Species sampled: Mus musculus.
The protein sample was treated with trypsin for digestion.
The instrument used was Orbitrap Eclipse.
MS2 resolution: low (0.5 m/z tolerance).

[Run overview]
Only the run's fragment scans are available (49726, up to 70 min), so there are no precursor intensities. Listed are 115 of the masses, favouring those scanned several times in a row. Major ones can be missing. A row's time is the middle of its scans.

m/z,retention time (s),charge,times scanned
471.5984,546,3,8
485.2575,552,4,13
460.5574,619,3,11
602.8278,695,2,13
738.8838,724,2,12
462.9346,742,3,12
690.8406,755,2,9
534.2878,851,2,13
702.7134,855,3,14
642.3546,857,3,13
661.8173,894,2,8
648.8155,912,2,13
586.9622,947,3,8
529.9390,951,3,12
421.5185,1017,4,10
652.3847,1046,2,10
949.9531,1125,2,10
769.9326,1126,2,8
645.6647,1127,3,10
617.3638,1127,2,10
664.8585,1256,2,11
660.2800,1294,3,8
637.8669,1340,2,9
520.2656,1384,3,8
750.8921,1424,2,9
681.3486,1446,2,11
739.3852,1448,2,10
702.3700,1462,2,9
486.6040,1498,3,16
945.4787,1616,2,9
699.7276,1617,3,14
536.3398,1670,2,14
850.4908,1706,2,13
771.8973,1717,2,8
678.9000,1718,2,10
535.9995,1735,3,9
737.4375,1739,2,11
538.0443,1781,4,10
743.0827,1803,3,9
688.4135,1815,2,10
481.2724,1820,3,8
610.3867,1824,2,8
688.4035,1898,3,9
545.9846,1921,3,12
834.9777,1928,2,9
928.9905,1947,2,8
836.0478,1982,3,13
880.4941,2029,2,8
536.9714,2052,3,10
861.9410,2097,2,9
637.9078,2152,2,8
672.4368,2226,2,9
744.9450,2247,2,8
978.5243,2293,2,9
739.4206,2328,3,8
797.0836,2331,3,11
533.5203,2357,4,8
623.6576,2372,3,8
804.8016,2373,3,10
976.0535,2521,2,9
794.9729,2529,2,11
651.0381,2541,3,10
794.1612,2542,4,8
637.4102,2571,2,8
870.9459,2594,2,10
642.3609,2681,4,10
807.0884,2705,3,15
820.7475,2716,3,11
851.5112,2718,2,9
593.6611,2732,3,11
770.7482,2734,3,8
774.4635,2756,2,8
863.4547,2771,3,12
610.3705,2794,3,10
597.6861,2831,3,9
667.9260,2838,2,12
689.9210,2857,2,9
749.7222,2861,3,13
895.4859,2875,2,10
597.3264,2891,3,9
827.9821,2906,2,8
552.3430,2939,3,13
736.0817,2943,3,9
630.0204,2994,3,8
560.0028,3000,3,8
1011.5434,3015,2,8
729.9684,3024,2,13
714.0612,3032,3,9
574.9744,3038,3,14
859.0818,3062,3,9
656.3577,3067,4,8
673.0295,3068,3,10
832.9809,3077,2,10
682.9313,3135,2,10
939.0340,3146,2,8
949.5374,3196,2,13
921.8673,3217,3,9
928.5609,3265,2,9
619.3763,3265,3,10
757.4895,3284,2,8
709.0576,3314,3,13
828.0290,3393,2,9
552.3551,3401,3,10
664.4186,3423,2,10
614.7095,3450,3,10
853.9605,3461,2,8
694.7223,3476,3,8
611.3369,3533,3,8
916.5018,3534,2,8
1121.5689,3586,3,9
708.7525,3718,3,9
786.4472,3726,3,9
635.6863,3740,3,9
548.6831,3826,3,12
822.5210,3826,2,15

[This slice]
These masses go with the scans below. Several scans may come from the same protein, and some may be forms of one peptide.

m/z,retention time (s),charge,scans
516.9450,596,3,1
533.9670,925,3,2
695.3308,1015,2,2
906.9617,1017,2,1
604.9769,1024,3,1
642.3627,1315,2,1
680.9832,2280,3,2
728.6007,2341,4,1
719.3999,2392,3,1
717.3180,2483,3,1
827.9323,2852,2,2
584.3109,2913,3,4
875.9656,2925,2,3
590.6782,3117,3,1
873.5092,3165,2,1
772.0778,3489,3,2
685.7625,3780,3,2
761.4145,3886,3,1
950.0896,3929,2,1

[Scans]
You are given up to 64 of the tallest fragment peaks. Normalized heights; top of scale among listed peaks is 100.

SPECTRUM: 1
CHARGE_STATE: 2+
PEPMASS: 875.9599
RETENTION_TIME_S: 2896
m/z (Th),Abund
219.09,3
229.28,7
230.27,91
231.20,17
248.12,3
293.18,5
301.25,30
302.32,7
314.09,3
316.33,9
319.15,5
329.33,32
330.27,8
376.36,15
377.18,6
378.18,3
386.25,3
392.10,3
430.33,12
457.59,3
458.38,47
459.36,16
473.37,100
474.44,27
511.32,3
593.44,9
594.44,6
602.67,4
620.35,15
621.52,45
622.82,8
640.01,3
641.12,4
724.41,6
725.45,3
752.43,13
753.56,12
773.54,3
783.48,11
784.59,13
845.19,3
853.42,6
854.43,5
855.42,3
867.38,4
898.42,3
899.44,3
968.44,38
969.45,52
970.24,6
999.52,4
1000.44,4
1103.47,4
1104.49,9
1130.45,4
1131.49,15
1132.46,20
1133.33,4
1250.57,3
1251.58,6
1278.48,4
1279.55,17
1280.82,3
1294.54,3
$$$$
Fragment matches:
a1	301.25
b1	329.33
y1	376.36
a2	430.33
b2	458.38
b2 M+1	459.36
y2	473.37
y2 M+1	474.44
a3	593.44
y3	620.35
b3	621.52
a4	724.41
b4	752.43
y4	783.48
b5	853.42
y5	898.42
b6	968.44
y6	999.52
b7	1131.49
b8	1278.48
First choice: (tmt)-VEYMTDYFPK(tmt)
Confidence: 0.99

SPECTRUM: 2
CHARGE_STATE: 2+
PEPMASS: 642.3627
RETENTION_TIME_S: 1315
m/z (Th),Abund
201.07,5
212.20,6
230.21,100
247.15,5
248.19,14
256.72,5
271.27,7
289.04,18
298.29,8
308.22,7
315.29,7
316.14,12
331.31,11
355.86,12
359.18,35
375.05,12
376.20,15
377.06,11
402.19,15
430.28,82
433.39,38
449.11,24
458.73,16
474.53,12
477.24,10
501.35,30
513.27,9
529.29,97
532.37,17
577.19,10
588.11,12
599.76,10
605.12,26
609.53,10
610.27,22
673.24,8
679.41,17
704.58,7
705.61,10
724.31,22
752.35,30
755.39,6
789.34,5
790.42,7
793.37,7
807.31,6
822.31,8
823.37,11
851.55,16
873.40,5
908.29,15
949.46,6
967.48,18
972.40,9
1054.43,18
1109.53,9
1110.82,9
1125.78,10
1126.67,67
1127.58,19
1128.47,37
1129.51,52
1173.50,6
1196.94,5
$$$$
Fragment matches:
a1	289.04
y1-NH3	359.18
y1	376.20
y2	433.39
a2	449.11
b2	477.24
y3	532.37
a3	577.19
b3-NH3	588.11
b3	605.12
y4	679.41
b4	752.35
y5-H2O	789.34
y5-NH3	790.42
y5	807.31
b5	851.55
b6	908.29
y6-H2O	949.46
y6	967.48
First choice: (tmt)-SC(cam)QFVGK(tmt)
Confidence: 0.99

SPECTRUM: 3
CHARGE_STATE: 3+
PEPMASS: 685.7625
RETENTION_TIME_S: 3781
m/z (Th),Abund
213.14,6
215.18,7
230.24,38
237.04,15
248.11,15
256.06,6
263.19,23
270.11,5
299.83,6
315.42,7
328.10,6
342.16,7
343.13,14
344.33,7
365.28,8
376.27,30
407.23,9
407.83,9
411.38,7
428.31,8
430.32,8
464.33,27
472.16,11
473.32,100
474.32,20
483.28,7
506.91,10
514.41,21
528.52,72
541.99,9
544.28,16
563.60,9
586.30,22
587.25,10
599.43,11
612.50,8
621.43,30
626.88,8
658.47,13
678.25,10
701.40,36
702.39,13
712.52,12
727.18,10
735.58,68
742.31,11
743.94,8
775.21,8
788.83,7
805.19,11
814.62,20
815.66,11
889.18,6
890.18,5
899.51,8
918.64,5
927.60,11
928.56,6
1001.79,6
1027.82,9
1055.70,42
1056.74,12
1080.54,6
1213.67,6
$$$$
Fragment matches:
y1	376.27
b5(2+) or y5(2+)	407.83
b6(2+)	464.33
y2	473.32
y2 M+1	474.32
b7(2+)	528.52
y3	586.30
y3 M+1	587.25
b8-H2O(2+) or y8-H2O(2+)	612.50
b8(2+) or y8(2+)	621.43
y9(2+) or b9(2+)	678.25
y4 or b4	701.40
b10(2+)	735.58
y5 or b5	814.62
b6	927.60
b6 M+1	928.56
b7	1055.70
b7 M+1	1056.74
First choice: (tmt)-RITTLLQWLDLPK(tmt)
Confidence: 0.99

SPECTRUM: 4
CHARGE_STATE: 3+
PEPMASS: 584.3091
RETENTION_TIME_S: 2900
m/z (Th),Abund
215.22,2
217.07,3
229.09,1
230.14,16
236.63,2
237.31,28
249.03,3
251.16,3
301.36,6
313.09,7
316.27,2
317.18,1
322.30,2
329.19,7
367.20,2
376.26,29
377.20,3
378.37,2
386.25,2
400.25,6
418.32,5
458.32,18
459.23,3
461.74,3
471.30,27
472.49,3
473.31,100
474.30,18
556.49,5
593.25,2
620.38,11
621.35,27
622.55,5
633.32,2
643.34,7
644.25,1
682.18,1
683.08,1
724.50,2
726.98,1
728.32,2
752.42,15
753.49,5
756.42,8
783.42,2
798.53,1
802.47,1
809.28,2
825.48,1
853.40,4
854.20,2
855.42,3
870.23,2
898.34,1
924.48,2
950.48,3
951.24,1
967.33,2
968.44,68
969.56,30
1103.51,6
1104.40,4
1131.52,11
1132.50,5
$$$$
Same neutral mass as scan 1, at another charge and at about the same time. Recurring here: scan 1's b4, b5, b6, b7, y1, y2, y3 and y4.
Fragment matches:
b2(2+)	230.14
y2(2+)	237.31
b1	329.19
y1	376.26
y1 M+1	377.20
b5-H2O(2+)	418.32
b2	458.32
b2 M+1	459.23
y2	473.31
y2 M+1	474.30
y3	620.38
b3	621.35
b3 M+1	622.55
b4	752.42
b4 M+1	753.49
y4	783.42
b5	853.40
b5 M+1	854.20
b6-H2O	950.48
b6	968.44
b6 M+1	969.56
b7	1131.52
b7 M+1	1132.50
First choice: (tmt)-VEYMTDYFPK(tmt)
Confidence: 0.99

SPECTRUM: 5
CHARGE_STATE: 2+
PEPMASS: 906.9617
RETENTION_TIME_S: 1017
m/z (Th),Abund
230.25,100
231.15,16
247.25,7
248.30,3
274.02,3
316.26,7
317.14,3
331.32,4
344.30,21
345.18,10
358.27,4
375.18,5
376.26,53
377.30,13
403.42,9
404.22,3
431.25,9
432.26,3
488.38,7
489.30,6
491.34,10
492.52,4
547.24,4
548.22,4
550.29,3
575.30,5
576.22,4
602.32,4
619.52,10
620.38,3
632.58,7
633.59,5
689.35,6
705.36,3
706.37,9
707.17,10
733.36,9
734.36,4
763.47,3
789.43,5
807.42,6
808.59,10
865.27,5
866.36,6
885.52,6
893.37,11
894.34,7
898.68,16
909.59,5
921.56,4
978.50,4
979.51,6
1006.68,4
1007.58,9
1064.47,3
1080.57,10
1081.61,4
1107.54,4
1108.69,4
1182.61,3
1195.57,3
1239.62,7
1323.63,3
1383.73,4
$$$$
Fragment matches:
a1	316.26
b1	344.30
y1-H2O	358.27
y1	376.26
y1 M+1	377.30
b2	431.25
b2 M+1	432.26
b3	488.38
y2	491.34
y2 M+1	492.52
a4	547.24
b4	575.30
y3-NH3	602.32
y3	619.52
y3 M+1	620.38
y4-NH3	689.35
a6	705.36
y4	706.37
b6	733.36
b6 M+1	734.36
y5-H2O	789.43
y5	807.42
b7	893.37
b7 M+1	894.34
a8	978.50
y7	1080.57
y7 M+1	1081.61
b9	1107.54
First choice: (tmt)-NSGSGTC(cam)LTSQDK(tmt)
Confidence: 0.99

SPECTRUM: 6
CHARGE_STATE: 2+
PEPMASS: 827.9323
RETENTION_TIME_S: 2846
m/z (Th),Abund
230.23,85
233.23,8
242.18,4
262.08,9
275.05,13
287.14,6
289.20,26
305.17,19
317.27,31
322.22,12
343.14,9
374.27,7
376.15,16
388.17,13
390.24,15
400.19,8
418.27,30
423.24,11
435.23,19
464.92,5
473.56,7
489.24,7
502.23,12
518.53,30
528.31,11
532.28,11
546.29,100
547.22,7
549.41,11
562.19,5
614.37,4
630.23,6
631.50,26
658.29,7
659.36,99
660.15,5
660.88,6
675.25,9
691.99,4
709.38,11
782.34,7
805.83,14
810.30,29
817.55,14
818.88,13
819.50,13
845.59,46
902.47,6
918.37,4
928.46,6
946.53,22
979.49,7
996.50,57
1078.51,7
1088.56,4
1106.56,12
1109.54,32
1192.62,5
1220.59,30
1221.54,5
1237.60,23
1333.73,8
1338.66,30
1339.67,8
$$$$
Fragment matches:
a1	289.20
y2-NH3	305.17
b1	317.27
y2	322.22
a2	390.24
b2-H2O	400.19
b2	418.27
y3	435.23
b3-H2O	528.31
y4-NH3	532.28
b3	546.29
b3 M+1	547.22
y4	549.41
b4	659.36
y10-H2O(2+)	660.88
y5	709.38
y6	810.30
precursor-H2O(2+)	818.88
b5	845.59
b6-H2O	928.46
b6	946.53
y7-NH3	979.49
y7	996.50
a7	1078.51
b7-H2O	1088.56
b7	1106.56
y8	1109.54
a8	1192.62
b8	1220.59
b8 M+1	1221.54
y9	1237.60
b9	1333.73
y10	1338.66
y10 M+1	1339.67
First choice: (tmt)-STQIWTC(cam)NLFR
Confidence: 0.99

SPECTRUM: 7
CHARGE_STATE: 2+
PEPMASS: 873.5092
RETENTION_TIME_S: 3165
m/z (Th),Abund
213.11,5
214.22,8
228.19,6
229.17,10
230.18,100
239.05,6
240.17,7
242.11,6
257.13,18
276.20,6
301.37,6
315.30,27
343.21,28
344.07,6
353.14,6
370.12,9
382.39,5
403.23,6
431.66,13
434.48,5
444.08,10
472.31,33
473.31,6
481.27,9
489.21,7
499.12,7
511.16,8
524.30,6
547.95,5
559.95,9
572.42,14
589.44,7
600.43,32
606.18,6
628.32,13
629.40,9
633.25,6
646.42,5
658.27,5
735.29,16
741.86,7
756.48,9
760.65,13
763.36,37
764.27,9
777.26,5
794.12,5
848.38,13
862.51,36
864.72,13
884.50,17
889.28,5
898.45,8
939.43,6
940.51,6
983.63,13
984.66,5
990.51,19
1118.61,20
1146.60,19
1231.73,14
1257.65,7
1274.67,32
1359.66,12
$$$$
Fragment matches:
y2-NH3	257.13
a1	315.30
b1	343.21
b2	472.31
b2 M+1	473.31
a3	572.42
b3	600.43
y5	628.32
y6	756.48
b4	763.36
b4 M+1	764.27
b5	862.51
precursor-H2O(2+)	864.72
y7	884.50
y8	983.63
y8 M+1	984.66
b6	990.51
b7	1118.61
y9	1146.60
b8	1231.73
y10-NH3	1257.65
y10	1274.67
b9	1359.66
First choice: (tmt)-LEQYVQQLQIVR
Confidence: 0.99

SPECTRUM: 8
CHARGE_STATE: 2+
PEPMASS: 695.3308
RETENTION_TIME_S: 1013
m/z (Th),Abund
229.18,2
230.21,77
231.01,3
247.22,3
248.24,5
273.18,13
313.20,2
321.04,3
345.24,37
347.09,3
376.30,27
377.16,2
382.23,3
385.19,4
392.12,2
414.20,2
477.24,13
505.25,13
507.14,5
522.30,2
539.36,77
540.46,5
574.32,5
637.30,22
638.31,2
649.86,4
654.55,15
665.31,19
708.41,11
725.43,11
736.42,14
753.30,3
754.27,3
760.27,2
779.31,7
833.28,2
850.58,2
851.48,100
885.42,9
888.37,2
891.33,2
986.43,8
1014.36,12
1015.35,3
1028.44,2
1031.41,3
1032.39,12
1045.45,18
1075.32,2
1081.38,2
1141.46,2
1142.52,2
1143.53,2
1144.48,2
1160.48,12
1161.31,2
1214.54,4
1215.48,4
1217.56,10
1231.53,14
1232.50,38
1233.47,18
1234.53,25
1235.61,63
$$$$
Fragment matches:
b1	345.24
y1	376.30
y1 M+1	377.16
a2	477.24
b2	505.25
y2-NH3	522.30
y2	539.36
y2 M+1	540.46
a3	637.30
y3	654.55
b3	665.31
y4-NH3	708.41
y4	725.43
b4	736.42
b5-H2O	833.28
b5	851.48
y5	885.42
a6	986.43
b6	1014.36
b6 M+1	1015.35
y6-NH3	1028.44
y6	1045.45
First choice: (tmt)-DC(cam)C(cam)ADYK(tmt)
Confidence: 0.99

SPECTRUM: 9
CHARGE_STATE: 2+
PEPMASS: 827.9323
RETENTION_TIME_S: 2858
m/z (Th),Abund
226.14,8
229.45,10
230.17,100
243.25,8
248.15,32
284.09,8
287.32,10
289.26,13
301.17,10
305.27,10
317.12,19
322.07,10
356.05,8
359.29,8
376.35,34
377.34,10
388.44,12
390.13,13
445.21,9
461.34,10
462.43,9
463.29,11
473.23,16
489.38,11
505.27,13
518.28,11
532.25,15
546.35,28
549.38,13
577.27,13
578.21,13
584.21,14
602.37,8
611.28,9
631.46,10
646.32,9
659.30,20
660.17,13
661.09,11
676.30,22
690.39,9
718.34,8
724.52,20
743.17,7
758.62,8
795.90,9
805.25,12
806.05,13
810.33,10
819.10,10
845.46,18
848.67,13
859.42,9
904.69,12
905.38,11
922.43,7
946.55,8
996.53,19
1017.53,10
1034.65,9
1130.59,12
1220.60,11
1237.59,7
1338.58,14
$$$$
The same precursor as scan 6 and at about the same time. Recurring here: scan 6's b6, b8, y2, y4, y6, y7, y9 and y10.
Fragment matches:
a1	289.26
b1	317.12
y2	322.07
a2	390.13
a3	518.28
y4-NH3	532.25
b3	546.35
y4	549.38
a4	631.46
b4	659.30
y6	810.33
precursor-H2O(2+)	819.10
b5	845.46
b6	946.55
y7	996.53
b8	1220.60
y9	1237.59
y10	1338.58
First choice: (tmt)-STQIWTC(cam)NLFR
Confidence: 0.99

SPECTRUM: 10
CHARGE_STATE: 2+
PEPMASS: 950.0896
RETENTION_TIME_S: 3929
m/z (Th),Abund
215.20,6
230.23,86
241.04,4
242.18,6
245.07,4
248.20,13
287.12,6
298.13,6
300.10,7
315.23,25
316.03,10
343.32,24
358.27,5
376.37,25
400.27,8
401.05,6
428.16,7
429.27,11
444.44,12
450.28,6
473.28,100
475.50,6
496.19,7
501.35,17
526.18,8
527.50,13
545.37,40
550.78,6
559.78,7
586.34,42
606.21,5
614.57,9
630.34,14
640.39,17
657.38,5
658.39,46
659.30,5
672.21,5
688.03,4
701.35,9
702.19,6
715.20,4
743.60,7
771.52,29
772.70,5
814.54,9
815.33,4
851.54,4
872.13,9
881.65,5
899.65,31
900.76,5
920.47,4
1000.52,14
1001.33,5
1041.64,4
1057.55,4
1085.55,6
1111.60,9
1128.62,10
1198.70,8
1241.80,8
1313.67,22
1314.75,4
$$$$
Relative to scan 3, this peptide measures about 156.10 Da lighter. Recurring here: scan 3's y1, y2 and y3. Moved by the same mass: scan 3's b6 to 771.52 (b5 here), b7 to 899.65 (b6 here).
Fragment matches:
a1	315.23
b1	343.32
y1-H2O	358.27
y1	376.37
b2	444.44
y2	473.28
b3-H2O	527.50
b3	545.37
y3	586.34
a4	630.34
b4-H2O	640.39
b4	658.39
b4 M+1	659.30
y4	701.35
a5	743.60
b5	771.52
b5 M+1	772.70
y5	814.54
b6-H2O	881.65
b6	899.65
b6 M+1	900.76
y6	1000.52
y6 M+1	1001.33
a7	1057.55
b7	1085.55
y7-NH3	1111.60
y7	1128.62
b8	1198.70
y8	1241.80
b9	1313.67
b9 M+1	1314.75
First choice: (tmt)-ITTLLQWLDLPK(tmt)
Confidence: 0.99

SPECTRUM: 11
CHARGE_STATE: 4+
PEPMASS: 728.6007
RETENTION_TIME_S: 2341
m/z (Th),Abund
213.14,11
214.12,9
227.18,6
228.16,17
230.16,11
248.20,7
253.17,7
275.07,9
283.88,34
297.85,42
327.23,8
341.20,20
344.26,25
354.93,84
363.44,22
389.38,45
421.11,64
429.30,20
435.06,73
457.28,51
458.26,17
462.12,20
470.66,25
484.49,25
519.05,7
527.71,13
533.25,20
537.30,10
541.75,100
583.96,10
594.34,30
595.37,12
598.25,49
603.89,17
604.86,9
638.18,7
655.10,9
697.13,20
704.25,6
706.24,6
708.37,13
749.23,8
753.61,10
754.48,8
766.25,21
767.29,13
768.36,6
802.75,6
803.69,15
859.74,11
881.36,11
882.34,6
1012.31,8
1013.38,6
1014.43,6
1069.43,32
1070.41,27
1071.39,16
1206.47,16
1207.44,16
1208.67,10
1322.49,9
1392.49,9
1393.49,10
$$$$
Fragment matches:
b3(2+)	297.85
b1	344.26
b4(2+)	354.93
a2	429.30
b2	457.28
b2 M+1	458.26
b6(2+)	484.49
y4-H2O	519.05
y4	537.30
b7(2+)	541.75
b3	594.34
b3 M+1	595.37
b8(2+)	598.25
y10(2+)	603.89
y5	638.18
y12(2+)	697.13
b4	708.37
y6-NH3	749.23
y13(2+)	753.61
y6	766.25
y6 M+1	767.29
y14(2+)	802.75
y15(2+)	859.74
y7	881.36
y7 M+1	882.34
y8	1012.31
y8 M+1	1013.38
y9	1069.43
y9 M+1	1070.41
y10	1206.47
y12	1392.49
First choice: (tmt)-NLHNC(cam)VNIIVLADHGMDQTSC(cam)DR
Confidence: 0.99

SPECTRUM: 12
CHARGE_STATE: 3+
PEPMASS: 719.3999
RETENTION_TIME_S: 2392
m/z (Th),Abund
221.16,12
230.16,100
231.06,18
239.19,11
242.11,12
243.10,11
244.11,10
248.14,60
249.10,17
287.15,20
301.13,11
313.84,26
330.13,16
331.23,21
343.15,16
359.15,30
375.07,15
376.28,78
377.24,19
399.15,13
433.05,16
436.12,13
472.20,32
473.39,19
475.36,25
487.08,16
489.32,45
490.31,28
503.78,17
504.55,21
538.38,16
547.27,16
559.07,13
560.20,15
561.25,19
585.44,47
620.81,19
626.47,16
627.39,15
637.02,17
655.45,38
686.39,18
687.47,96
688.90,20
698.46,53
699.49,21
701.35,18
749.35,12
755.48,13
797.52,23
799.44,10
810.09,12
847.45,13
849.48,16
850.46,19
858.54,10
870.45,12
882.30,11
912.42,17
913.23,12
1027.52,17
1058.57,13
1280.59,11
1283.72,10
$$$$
Fragment matches:
y3(2+)	313.84
a1	331.23
b1	359.15
y1	376.28
y1 M+1	377.24
b2	472.20
y2	489.32
b3	585.44
y3	626.47
b4	698.46
b4 M+1	699.49
b11(2+)	701.35
y4	755.48
b5	797.52
y5	870.45
b6	912.42
b6 M+1	913.23
b7	1027.52
y7	1058.57
First choice: (tmt)-EIILVDDASTDEHLK(tmt)
Confidence: 0.99

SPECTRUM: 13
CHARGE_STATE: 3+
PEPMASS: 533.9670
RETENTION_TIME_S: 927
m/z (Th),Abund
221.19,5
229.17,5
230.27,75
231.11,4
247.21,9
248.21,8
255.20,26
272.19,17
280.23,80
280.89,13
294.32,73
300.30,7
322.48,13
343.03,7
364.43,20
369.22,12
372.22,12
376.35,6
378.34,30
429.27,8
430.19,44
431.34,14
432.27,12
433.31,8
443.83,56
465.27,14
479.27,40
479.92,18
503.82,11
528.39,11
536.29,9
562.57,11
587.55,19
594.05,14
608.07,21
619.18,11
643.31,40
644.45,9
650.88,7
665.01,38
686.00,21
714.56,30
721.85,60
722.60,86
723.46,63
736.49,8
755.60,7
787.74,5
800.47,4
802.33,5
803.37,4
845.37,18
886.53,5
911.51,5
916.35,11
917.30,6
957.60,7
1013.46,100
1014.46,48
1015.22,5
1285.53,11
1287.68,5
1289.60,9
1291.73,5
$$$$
Fragment matches:
y2-NH3	255.20
y2	272.19
b1(2+)	294.32
y5(2+)	322.48
b2(2+)	343.03
y3-NH3	369.22
b3(2+)	378.34
b4(2+)	443.83
b5(2+)	479.27
b1	587.55
b7(2+)	608.07
y5	643.31
y5 M+1	644.45
b8(2+)	665.01
b3	755.60
y7	845.37
b4	886.53
y8	916.35
y8 M+1	917.30
b5	957.60
y9	1013.46
y9 M+1	1014.46
First choice: (tmt)-K(tmt)PAMAPC(cam)NPR
Confidence: 0.99

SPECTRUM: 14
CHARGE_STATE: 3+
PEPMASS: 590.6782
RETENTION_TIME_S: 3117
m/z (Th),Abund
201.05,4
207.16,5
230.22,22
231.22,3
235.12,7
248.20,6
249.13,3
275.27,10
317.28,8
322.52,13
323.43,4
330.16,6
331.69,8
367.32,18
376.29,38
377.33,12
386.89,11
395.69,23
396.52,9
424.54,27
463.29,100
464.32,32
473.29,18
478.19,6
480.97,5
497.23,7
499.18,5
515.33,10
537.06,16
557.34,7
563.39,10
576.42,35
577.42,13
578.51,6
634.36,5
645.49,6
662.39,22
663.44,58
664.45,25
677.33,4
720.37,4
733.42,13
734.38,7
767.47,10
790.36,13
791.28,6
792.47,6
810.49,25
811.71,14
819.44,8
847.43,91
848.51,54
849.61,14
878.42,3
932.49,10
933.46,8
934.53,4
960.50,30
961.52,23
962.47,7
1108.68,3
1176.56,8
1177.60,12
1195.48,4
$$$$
Fragment matches:
b1	317.28
b5(2+)	367.32
y1	376.29
y1 M+1	377.33
b6-H2O(2+)	386.89
b6(2+)	395.69
b7(2+)	424.54
y2	463.29
y2 M+1	464.32
b8(2+)	480.97
b3-H2O	497.23
b3	515.33
y3	576.42
y3 M+1	577.42
a4	634.36
b4	662.39
y4	663.44
y4 M+1	664.45
b5	733.42
b5 M+1	734.38
b6	790.36
b6 M+1	791.28
y5-H2O	792.47
y5	810.49
b7	847.43
b7 M+1	848.51
b8	960.50
b8 M+1	961.52
y9	1108.68
First choice: (tmt)-SPTFAGGLFSISK(tmt)
Confidence: 0.99

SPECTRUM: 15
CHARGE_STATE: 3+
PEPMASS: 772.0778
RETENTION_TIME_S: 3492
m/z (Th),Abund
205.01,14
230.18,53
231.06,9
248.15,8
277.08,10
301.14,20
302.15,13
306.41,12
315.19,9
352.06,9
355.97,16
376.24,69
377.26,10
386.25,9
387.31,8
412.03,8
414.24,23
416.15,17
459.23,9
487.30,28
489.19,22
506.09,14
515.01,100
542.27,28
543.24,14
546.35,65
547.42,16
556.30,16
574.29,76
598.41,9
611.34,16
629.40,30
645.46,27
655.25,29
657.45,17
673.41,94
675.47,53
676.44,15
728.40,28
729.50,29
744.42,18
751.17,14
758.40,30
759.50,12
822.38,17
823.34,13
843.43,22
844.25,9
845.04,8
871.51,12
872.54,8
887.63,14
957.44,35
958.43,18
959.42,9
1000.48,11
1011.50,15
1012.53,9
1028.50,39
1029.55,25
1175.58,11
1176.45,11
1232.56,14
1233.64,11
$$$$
Fragment matches:
b1	301.14
y1	376.24
y1 M+1	377.26
a2	386.25
b2	414.24
y2	489.19
b8(2+)	515.01
b3	542.27
y3	546.35
y3 M+1	547.42
b4-H2O	611.34
b4	629.40
y4	675.47
y4 M+1	676.44
b5	728.40
y5	822.38
b6 or y13(2+)	843.43
b7	957.44
b7 M+1	958.43
b8	1028.50
b8 M+1	1029.55
b9	1175.58
b10	1232.56
b10 M+1	1233.64
First choice: (tmt)-ALQSVDNAFGM(ox)LM(ox)EGLK(tmt)
Confidence: 0.99

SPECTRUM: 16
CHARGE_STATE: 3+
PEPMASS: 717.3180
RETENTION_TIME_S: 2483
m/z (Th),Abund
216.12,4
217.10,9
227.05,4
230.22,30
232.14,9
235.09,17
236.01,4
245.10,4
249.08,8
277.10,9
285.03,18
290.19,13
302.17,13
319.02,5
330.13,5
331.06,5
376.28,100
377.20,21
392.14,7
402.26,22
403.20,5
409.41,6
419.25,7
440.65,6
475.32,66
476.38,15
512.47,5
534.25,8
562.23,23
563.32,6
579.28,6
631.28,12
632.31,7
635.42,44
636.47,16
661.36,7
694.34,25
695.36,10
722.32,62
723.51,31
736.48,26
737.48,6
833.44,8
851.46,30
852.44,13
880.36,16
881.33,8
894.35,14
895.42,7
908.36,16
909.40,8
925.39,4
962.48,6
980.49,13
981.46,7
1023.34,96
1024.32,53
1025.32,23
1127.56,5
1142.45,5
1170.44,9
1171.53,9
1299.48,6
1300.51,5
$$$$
Fragment matches:
y1	376.28
y1 M+1	377.20
b2	402.26
b2 M+1	403.20
y2	475.32
y2 M+1	476.38
a3	534.25
b3	562.23
b3 M+1	563.32
y3	635.42
y3 M+1	636.47
b4	722.32
b4 M+1	723.51
y4	736.48
y4 M+1	737.48
y5-H2O	833.44
y5	851.46
y5 M+1	852.44
a5	880.36
b5	908.36
b5 M+1	909.40
y6-H2O	962.48
y6	980.49
y6 M+1	981.46
b6	1023.34
b6 M+1	1024.32
y7	1127.56
b7	1170.44
b8	1299.48
b8 M+1	1300.51
First choice: (tmt)-GDC(cam)C(cam)WDFEDTC(cam)VK(tmt)
Confidence: 0.99

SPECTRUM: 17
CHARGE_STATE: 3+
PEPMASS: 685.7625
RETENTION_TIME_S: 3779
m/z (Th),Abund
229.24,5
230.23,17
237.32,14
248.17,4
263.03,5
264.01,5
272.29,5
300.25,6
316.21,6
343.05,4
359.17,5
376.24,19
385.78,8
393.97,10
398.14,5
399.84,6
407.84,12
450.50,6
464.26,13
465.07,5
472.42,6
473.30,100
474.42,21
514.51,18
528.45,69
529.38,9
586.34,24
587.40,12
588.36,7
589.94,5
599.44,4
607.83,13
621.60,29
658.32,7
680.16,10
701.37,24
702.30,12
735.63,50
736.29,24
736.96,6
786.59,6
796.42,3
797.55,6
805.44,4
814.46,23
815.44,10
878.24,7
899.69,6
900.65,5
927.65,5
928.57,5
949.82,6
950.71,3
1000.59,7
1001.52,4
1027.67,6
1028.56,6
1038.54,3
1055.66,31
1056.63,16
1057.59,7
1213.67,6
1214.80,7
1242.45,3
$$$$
Same precursor as scan 3 and at about the same time. The peaks in common include scan 3's b6, b6(2+), b7, b7(2+), b10(2+), y1, y2 and y3.
Fragment matches:
y2(2+)	237.32
y1-NH3	359.17
y1	376.24
b5(2+) or y5(2+)	407.84
b6(2+)	464.26
y2	473.30
y2 M+1	474.42
b7(2+)	528.45
y3	586.34
y3 M+1	587.40
y8(2+) or b8(2+)	621.60
y4 or b4	701.37
b10(2+)	735.63
y5 or b5	814.46
b6	927.65
y6	1000.59
y6 M+1	1001.52
b7	1055.66
b7 M+1	1056.63
First choice: (tmt)-RITTLLQWLDLPK(tmt)
Confidence: 0.99

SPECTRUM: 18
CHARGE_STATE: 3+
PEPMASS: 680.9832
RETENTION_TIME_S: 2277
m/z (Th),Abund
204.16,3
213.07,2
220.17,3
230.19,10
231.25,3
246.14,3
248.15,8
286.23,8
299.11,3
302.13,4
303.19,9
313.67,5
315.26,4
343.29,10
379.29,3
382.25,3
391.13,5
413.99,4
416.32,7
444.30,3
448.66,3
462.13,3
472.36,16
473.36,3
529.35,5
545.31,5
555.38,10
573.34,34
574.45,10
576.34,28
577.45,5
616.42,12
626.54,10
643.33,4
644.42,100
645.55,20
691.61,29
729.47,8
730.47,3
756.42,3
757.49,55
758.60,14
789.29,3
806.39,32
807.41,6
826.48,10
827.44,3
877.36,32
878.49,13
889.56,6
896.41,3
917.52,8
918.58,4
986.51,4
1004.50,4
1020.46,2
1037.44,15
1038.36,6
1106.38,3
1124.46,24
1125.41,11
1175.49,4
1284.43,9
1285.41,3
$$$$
Fragment matches:
y2-NH3	286.23
y2	303.19
a1	315.26
b1	343.29
y3	416.32
a2	444.30
b2	472.36
b2 M+1	473.36
a3	545.31
b3-H2O	555.38
b3	573.34
b3 M+1	574.45
y4	576.34
y4 M+1	577.45
a4	616.42
b4	644.42
b4 M+1	645.55
a5	729.47
b5	757.49
b5 M+1	758.60
y6	806.39
y6 M+1	807.41
y7	877.36
y7 M+1	878.49
a6	889.56
b6	917.52
b6 M+1	918.58
b7-H2O	986.51
b7	1004.50
y8	1037.44
y8 M+1	1038.36
y9	1124.46
y9 M+1	1125.41
y10	1284.43
y10 M+1	1285.41
First choice: (tmt)-LETALC(cam)SC(cam)ADDC(cam)LQR
Confidence: 0.99

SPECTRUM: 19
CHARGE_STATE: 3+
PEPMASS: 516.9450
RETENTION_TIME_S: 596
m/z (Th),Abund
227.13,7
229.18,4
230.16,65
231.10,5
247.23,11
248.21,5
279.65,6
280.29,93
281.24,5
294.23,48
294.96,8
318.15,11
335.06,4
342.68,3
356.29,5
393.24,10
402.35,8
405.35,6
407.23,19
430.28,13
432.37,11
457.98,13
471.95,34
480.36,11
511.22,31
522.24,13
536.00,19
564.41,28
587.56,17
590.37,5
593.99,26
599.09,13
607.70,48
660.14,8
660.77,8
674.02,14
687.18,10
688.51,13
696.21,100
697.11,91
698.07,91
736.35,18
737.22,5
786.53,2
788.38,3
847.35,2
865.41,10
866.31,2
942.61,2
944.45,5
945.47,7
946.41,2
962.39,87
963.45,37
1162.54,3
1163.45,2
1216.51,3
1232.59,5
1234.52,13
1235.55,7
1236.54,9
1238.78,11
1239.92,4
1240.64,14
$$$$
Fragment matches:
b1(2+)	294.23
y2-NH3	318.15
y2	335.06
y3-NH3	405.35
b3(2+)	407.23
b4(2+)	471.95
precursor-H2O(3+)	511.22
b5(2+)	536.00
b6(2+)	564.41
b1	587.56
y5-NH3	590.37
b7-H2O(2+)	599.09
b7(2+)	607.70
y6	736.35
y6 M+1	737.22
y7-H2O	847.35
y7	865.41
y7 M+1	866.31
b4	942.61
y8-H2O	944.45
y8-NH3	945.47
y8-NH3 M+1	946.41
y8	962.39
y8 M+1	963.45
First choice: (tmt)-K(tmt)PEEQGSC(cam)R
Confidence: 0.99

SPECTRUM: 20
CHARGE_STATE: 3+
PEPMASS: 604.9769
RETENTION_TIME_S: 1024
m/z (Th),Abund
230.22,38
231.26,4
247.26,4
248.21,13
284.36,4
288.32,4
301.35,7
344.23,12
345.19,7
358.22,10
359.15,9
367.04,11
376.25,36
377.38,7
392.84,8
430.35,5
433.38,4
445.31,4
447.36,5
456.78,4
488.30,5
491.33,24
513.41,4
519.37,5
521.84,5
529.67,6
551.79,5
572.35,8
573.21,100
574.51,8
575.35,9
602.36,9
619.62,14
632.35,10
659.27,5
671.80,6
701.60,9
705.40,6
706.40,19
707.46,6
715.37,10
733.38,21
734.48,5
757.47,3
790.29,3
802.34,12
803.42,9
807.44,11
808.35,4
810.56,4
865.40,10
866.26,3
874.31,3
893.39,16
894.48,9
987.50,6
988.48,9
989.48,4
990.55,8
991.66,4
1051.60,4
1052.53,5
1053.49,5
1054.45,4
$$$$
The same neutral mass as scan 5, in a different charge state and at about the same time. Recurring here: scan 5's b3, b4, b6, b7, y1, y2, y4 and y5.
Fragment matches:
b1	344.23
b6-H2O(2+) or y1-H2O	358.22
b6(2+)	367.04
y1	376.25
y1 M+1	377.38
b7(2+)	447.36
b3	488.30
y2	491.33
b4	575.35
y3-NH3	602.36
b5	632.35
y4	706.40
y4 M+1	707.46
b6-H2O	715.37
b6	733.38
b6 M+1	734.48
y5	807.44
y5 M+1	808.35
b7	893.39
b7 M+1	894.48
b8-H2O	988.48
First choice: (tmt)-NSGSGTC(cam)LTSQDK(tmt)
Confidence: 0.99

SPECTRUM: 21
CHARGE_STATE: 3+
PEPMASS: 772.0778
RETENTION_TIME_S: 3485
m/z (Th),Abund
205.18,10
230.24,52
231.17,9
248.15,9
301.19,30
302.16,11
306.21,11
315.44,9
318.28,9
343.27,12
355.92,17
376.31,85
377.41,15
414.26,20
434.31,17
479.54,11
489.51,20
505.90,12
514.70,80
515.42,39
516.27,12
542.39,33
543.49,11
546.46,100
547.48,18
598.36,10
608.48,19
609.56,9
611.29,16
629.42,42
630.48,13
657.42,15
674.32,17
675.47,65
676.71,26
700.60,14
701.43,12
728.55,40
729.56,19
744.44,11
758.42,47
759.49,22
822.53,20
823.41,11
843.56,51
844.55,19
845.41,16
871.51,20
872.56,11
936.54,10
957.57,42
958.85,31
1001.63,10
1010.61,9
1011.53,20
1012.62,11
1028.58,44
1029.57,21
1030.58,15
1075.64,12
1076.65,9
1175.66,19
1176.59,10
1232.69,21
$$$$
The same precursor as scan 15 and at about the same time. Shared peaks include that scan's b8(2+), b9, b10, y1, y2, y3, y4 and y5.
Fragment matches:
b1	301.19
y1	376.31
y1 M+1	377.41
b2	414.26
y2	489.51
b8-H2O(2+)	505.90
b8(2+)	514.70
b3	542.39
b3 M+1	543.49
y3	546.46
y3 M+1	547.48
b4	629.42
b4 M+1	630.48
y4-H2O	657.42
y4	675.47
b5	728.55
b5 M+1	729.56
y5	822.53
y5 M+1	823.41
b6 or y13(2+)	843.56
b7	957.57
b8-H2O	1010.61
b8	1028.58
b8 M+1	1029.57
b9	1175.66
b9 M+1	1176.59
b10	1232.69
First choice: (tmt)-ALQSVDNAFGM(ox)LM(ox)EGLK(tmt)
Confidence: 0.99

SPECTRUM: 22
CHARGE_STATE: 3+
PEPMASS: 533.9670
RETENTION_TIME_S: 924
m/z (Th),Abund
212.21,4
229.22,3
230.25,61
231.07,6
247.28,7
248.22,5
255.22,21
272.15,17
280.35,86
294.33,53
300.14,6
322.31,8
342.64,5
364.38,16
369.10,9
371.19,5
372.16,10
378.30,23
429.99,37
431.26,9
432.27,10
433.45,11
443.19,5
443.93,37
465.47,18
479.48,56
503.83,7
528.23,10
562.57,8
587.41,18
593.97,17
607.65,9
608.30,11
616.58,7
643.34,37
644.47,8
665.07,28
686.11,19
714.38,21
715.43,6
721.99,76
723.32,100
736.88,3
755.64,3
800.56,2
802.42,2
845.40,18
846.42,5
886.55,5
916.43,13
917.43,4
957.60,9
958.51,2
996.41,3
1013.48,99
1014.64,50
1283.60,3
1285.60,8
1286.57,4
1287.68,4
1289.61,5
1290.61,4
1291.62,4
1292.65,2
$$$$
The same precursor as scan 13 and at about the same time. The peaks in common include scan 13's b7(2+), b8(2+), y2, y5, y5(2+), y7, y8 and y9.
Fragment matches:
y2-NH3	255.22
y2	272.15
b1(2+)	294.33
y5(2+)	322.31
b3(2+)	378.30
b4(2+)	443.93
b5(2+)	479.48
b1	587.41
b7(2+)	608.30
y5	643.34
y5 M+1	644.47
b8(2+)	665.07
y6	714.38
y6 M+1	715.43
b3	755.64
y7	845.40
y7 M+1	846.42
b4	886.55
y8	916.43
y8 M+1	917.43
b5	957.60
b5 M+1	958.51
y9-NH3	996.41
y9	1013.48
y9 M+1	1014.64
First choice: (tmt)-K(tmt)PAMAPC(cam)NPR
Confidence: 0.99

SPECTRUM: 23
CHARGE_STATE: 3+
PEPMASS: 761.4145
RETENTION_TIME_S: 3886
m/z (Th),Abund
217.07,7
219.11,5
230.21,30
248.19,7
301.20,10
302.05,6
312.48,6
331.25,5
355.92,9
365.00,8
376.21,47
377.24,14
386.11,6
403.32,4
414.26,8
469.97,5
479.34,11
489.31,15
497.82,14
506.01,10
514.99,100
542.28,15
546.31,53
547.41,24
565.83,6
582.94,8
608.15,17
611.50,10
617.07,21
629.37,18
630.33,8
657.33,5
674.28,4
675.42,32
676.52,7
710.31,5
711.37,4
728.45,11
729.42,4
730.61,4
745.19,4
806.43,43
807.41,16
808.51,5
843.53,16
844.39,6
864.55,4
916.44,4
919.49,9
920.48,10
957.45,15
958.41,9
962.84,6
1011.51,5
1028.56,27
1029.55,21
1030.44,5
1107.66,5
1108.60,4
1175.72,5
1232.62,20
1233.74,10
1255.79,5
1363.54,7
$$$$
Compared with scan 15, this peptide measures about 31.99 Da lighter. Shared peaks include that scan's b8, b8(2+), b9, b10, y1, y2, y3 and y4.
Fragment matches:
b1	301.20
y1	376.21
y1 M+1	377.24
b2	414.26
b7(2+)	479.34
y2	489.31
b8-H2O(2+)	506.01
b8(2+)	514.99
b3	542.28
y3	546.31
y3 M+1	547.41
b10(2+)	617.07
b4	629.37
b4 M+1	630.33
y4-H2O	657.33
y4	675.42
y4 M+1	676.52
b5	728.45
b5 M+1	729.42
y5	806.43
y5 M+1	807.41
b6	843.53
b6 M+1	844.39
y6	919.49
b7	957.45
b7 M+1	958.41
b8-NH3	1011.51
b8	1028.56
b8 M+1	1029.55
y8	1107.66
y8 M+1	1108.60
b9	1175.72
b10	1232.62
b10 M+1	1233.74
b11	1363.54
First choice: (tmt)-ALQSVDNAFGMLMEGLK(tmt)
Confidence: 0.99

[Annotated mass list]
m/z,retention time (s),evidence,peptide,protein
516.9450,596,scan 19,(tmt)-K(tmt)PEEQGSC(cam)R,Enpp3
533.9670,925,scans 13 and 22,(tmt)-K(tmt)PAMAPC(cam)NPR,Galnt6
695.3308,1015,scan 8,(tmt)-DC(cam)C(cam)ADYK(tmt),Enpp3
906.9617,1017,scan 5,(tmt)-NSGSGTC(cam)LTSQDK(tmt),Galnt6
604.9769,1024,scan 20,(tmt)-NSGSGTC(cam)LTSQDK(tmt),Galnt6
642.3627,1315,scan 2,(tmt)-SC(cam)QFVGK(tmt),Galnt6
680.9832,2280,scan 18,(tmt)-LETALC(cam)SC(cam)ADDC(cam)LQR,Enpp3
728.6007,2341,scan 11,(tmt)-NLHNC(cam)VNIIVLADHGMDQTSC(cam)DR,Enpp3
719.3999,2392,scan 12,(tmt)-EIILVDDASTDEHLK(tmt),Galnt6
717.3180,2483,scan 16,(tmt)-GDC(cam)C(cam)WDFEDTC(cam)VK(tmt),Enpp3
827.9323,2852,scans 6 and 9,(tmt)-STQIWTC(cam)NLFR,Enpp3
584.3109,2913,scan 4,(tmt)-VEYMTDYFPK(tmt),Enpp3
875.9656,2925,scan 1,(tmt)-VEYMTDYFPK(tmt),Enpp3
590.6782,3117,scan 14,(tmt)-SPTFAGGLFSISK(tmt),Galnt6
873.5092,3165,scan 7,(tmt)-LEQYVQQLQIVR,Galnt6
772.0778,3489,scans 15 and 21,(tmt)-ALQSVDNAFGM(ox)LM(ox)EGLK(tmt),Enpp3
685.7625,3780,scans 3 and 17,(tmt)-RITTLLQWLDLPK(tmt),Enpp3
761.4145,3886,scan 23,(tmt)-ALQSVDNAFGMLMEGLK(tmt),Enpp3
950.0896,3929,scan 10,(tmt)-ITTLLQWLDLPK(tmt),Enpp3

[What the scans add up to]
- Scans 1, 3, 4, 6, 8, 9, 10, 11, 15, 16, 17, 18, 19, 21 and 23: 10 peptides of Ectonucleotide pyrophosphatase/phosphodiesterase family member 3 (Enpp3, Q6DYE8). These scans cover residues 47-55, 79-102, 108-122, 124-130, 298-310, 341-357 and 360-392 of its 874 residues.
- Scans 2, 5, 7, 12, 13, 14, 20 and 22: 6 peptides of Polypeptide N-acetylgalactosaminyltransferase 6 (Galnt6, Q8C7U7). These scans cover residues 211-225, 228-239, 351-363, 565-571 and 591-613 of its 622 residues.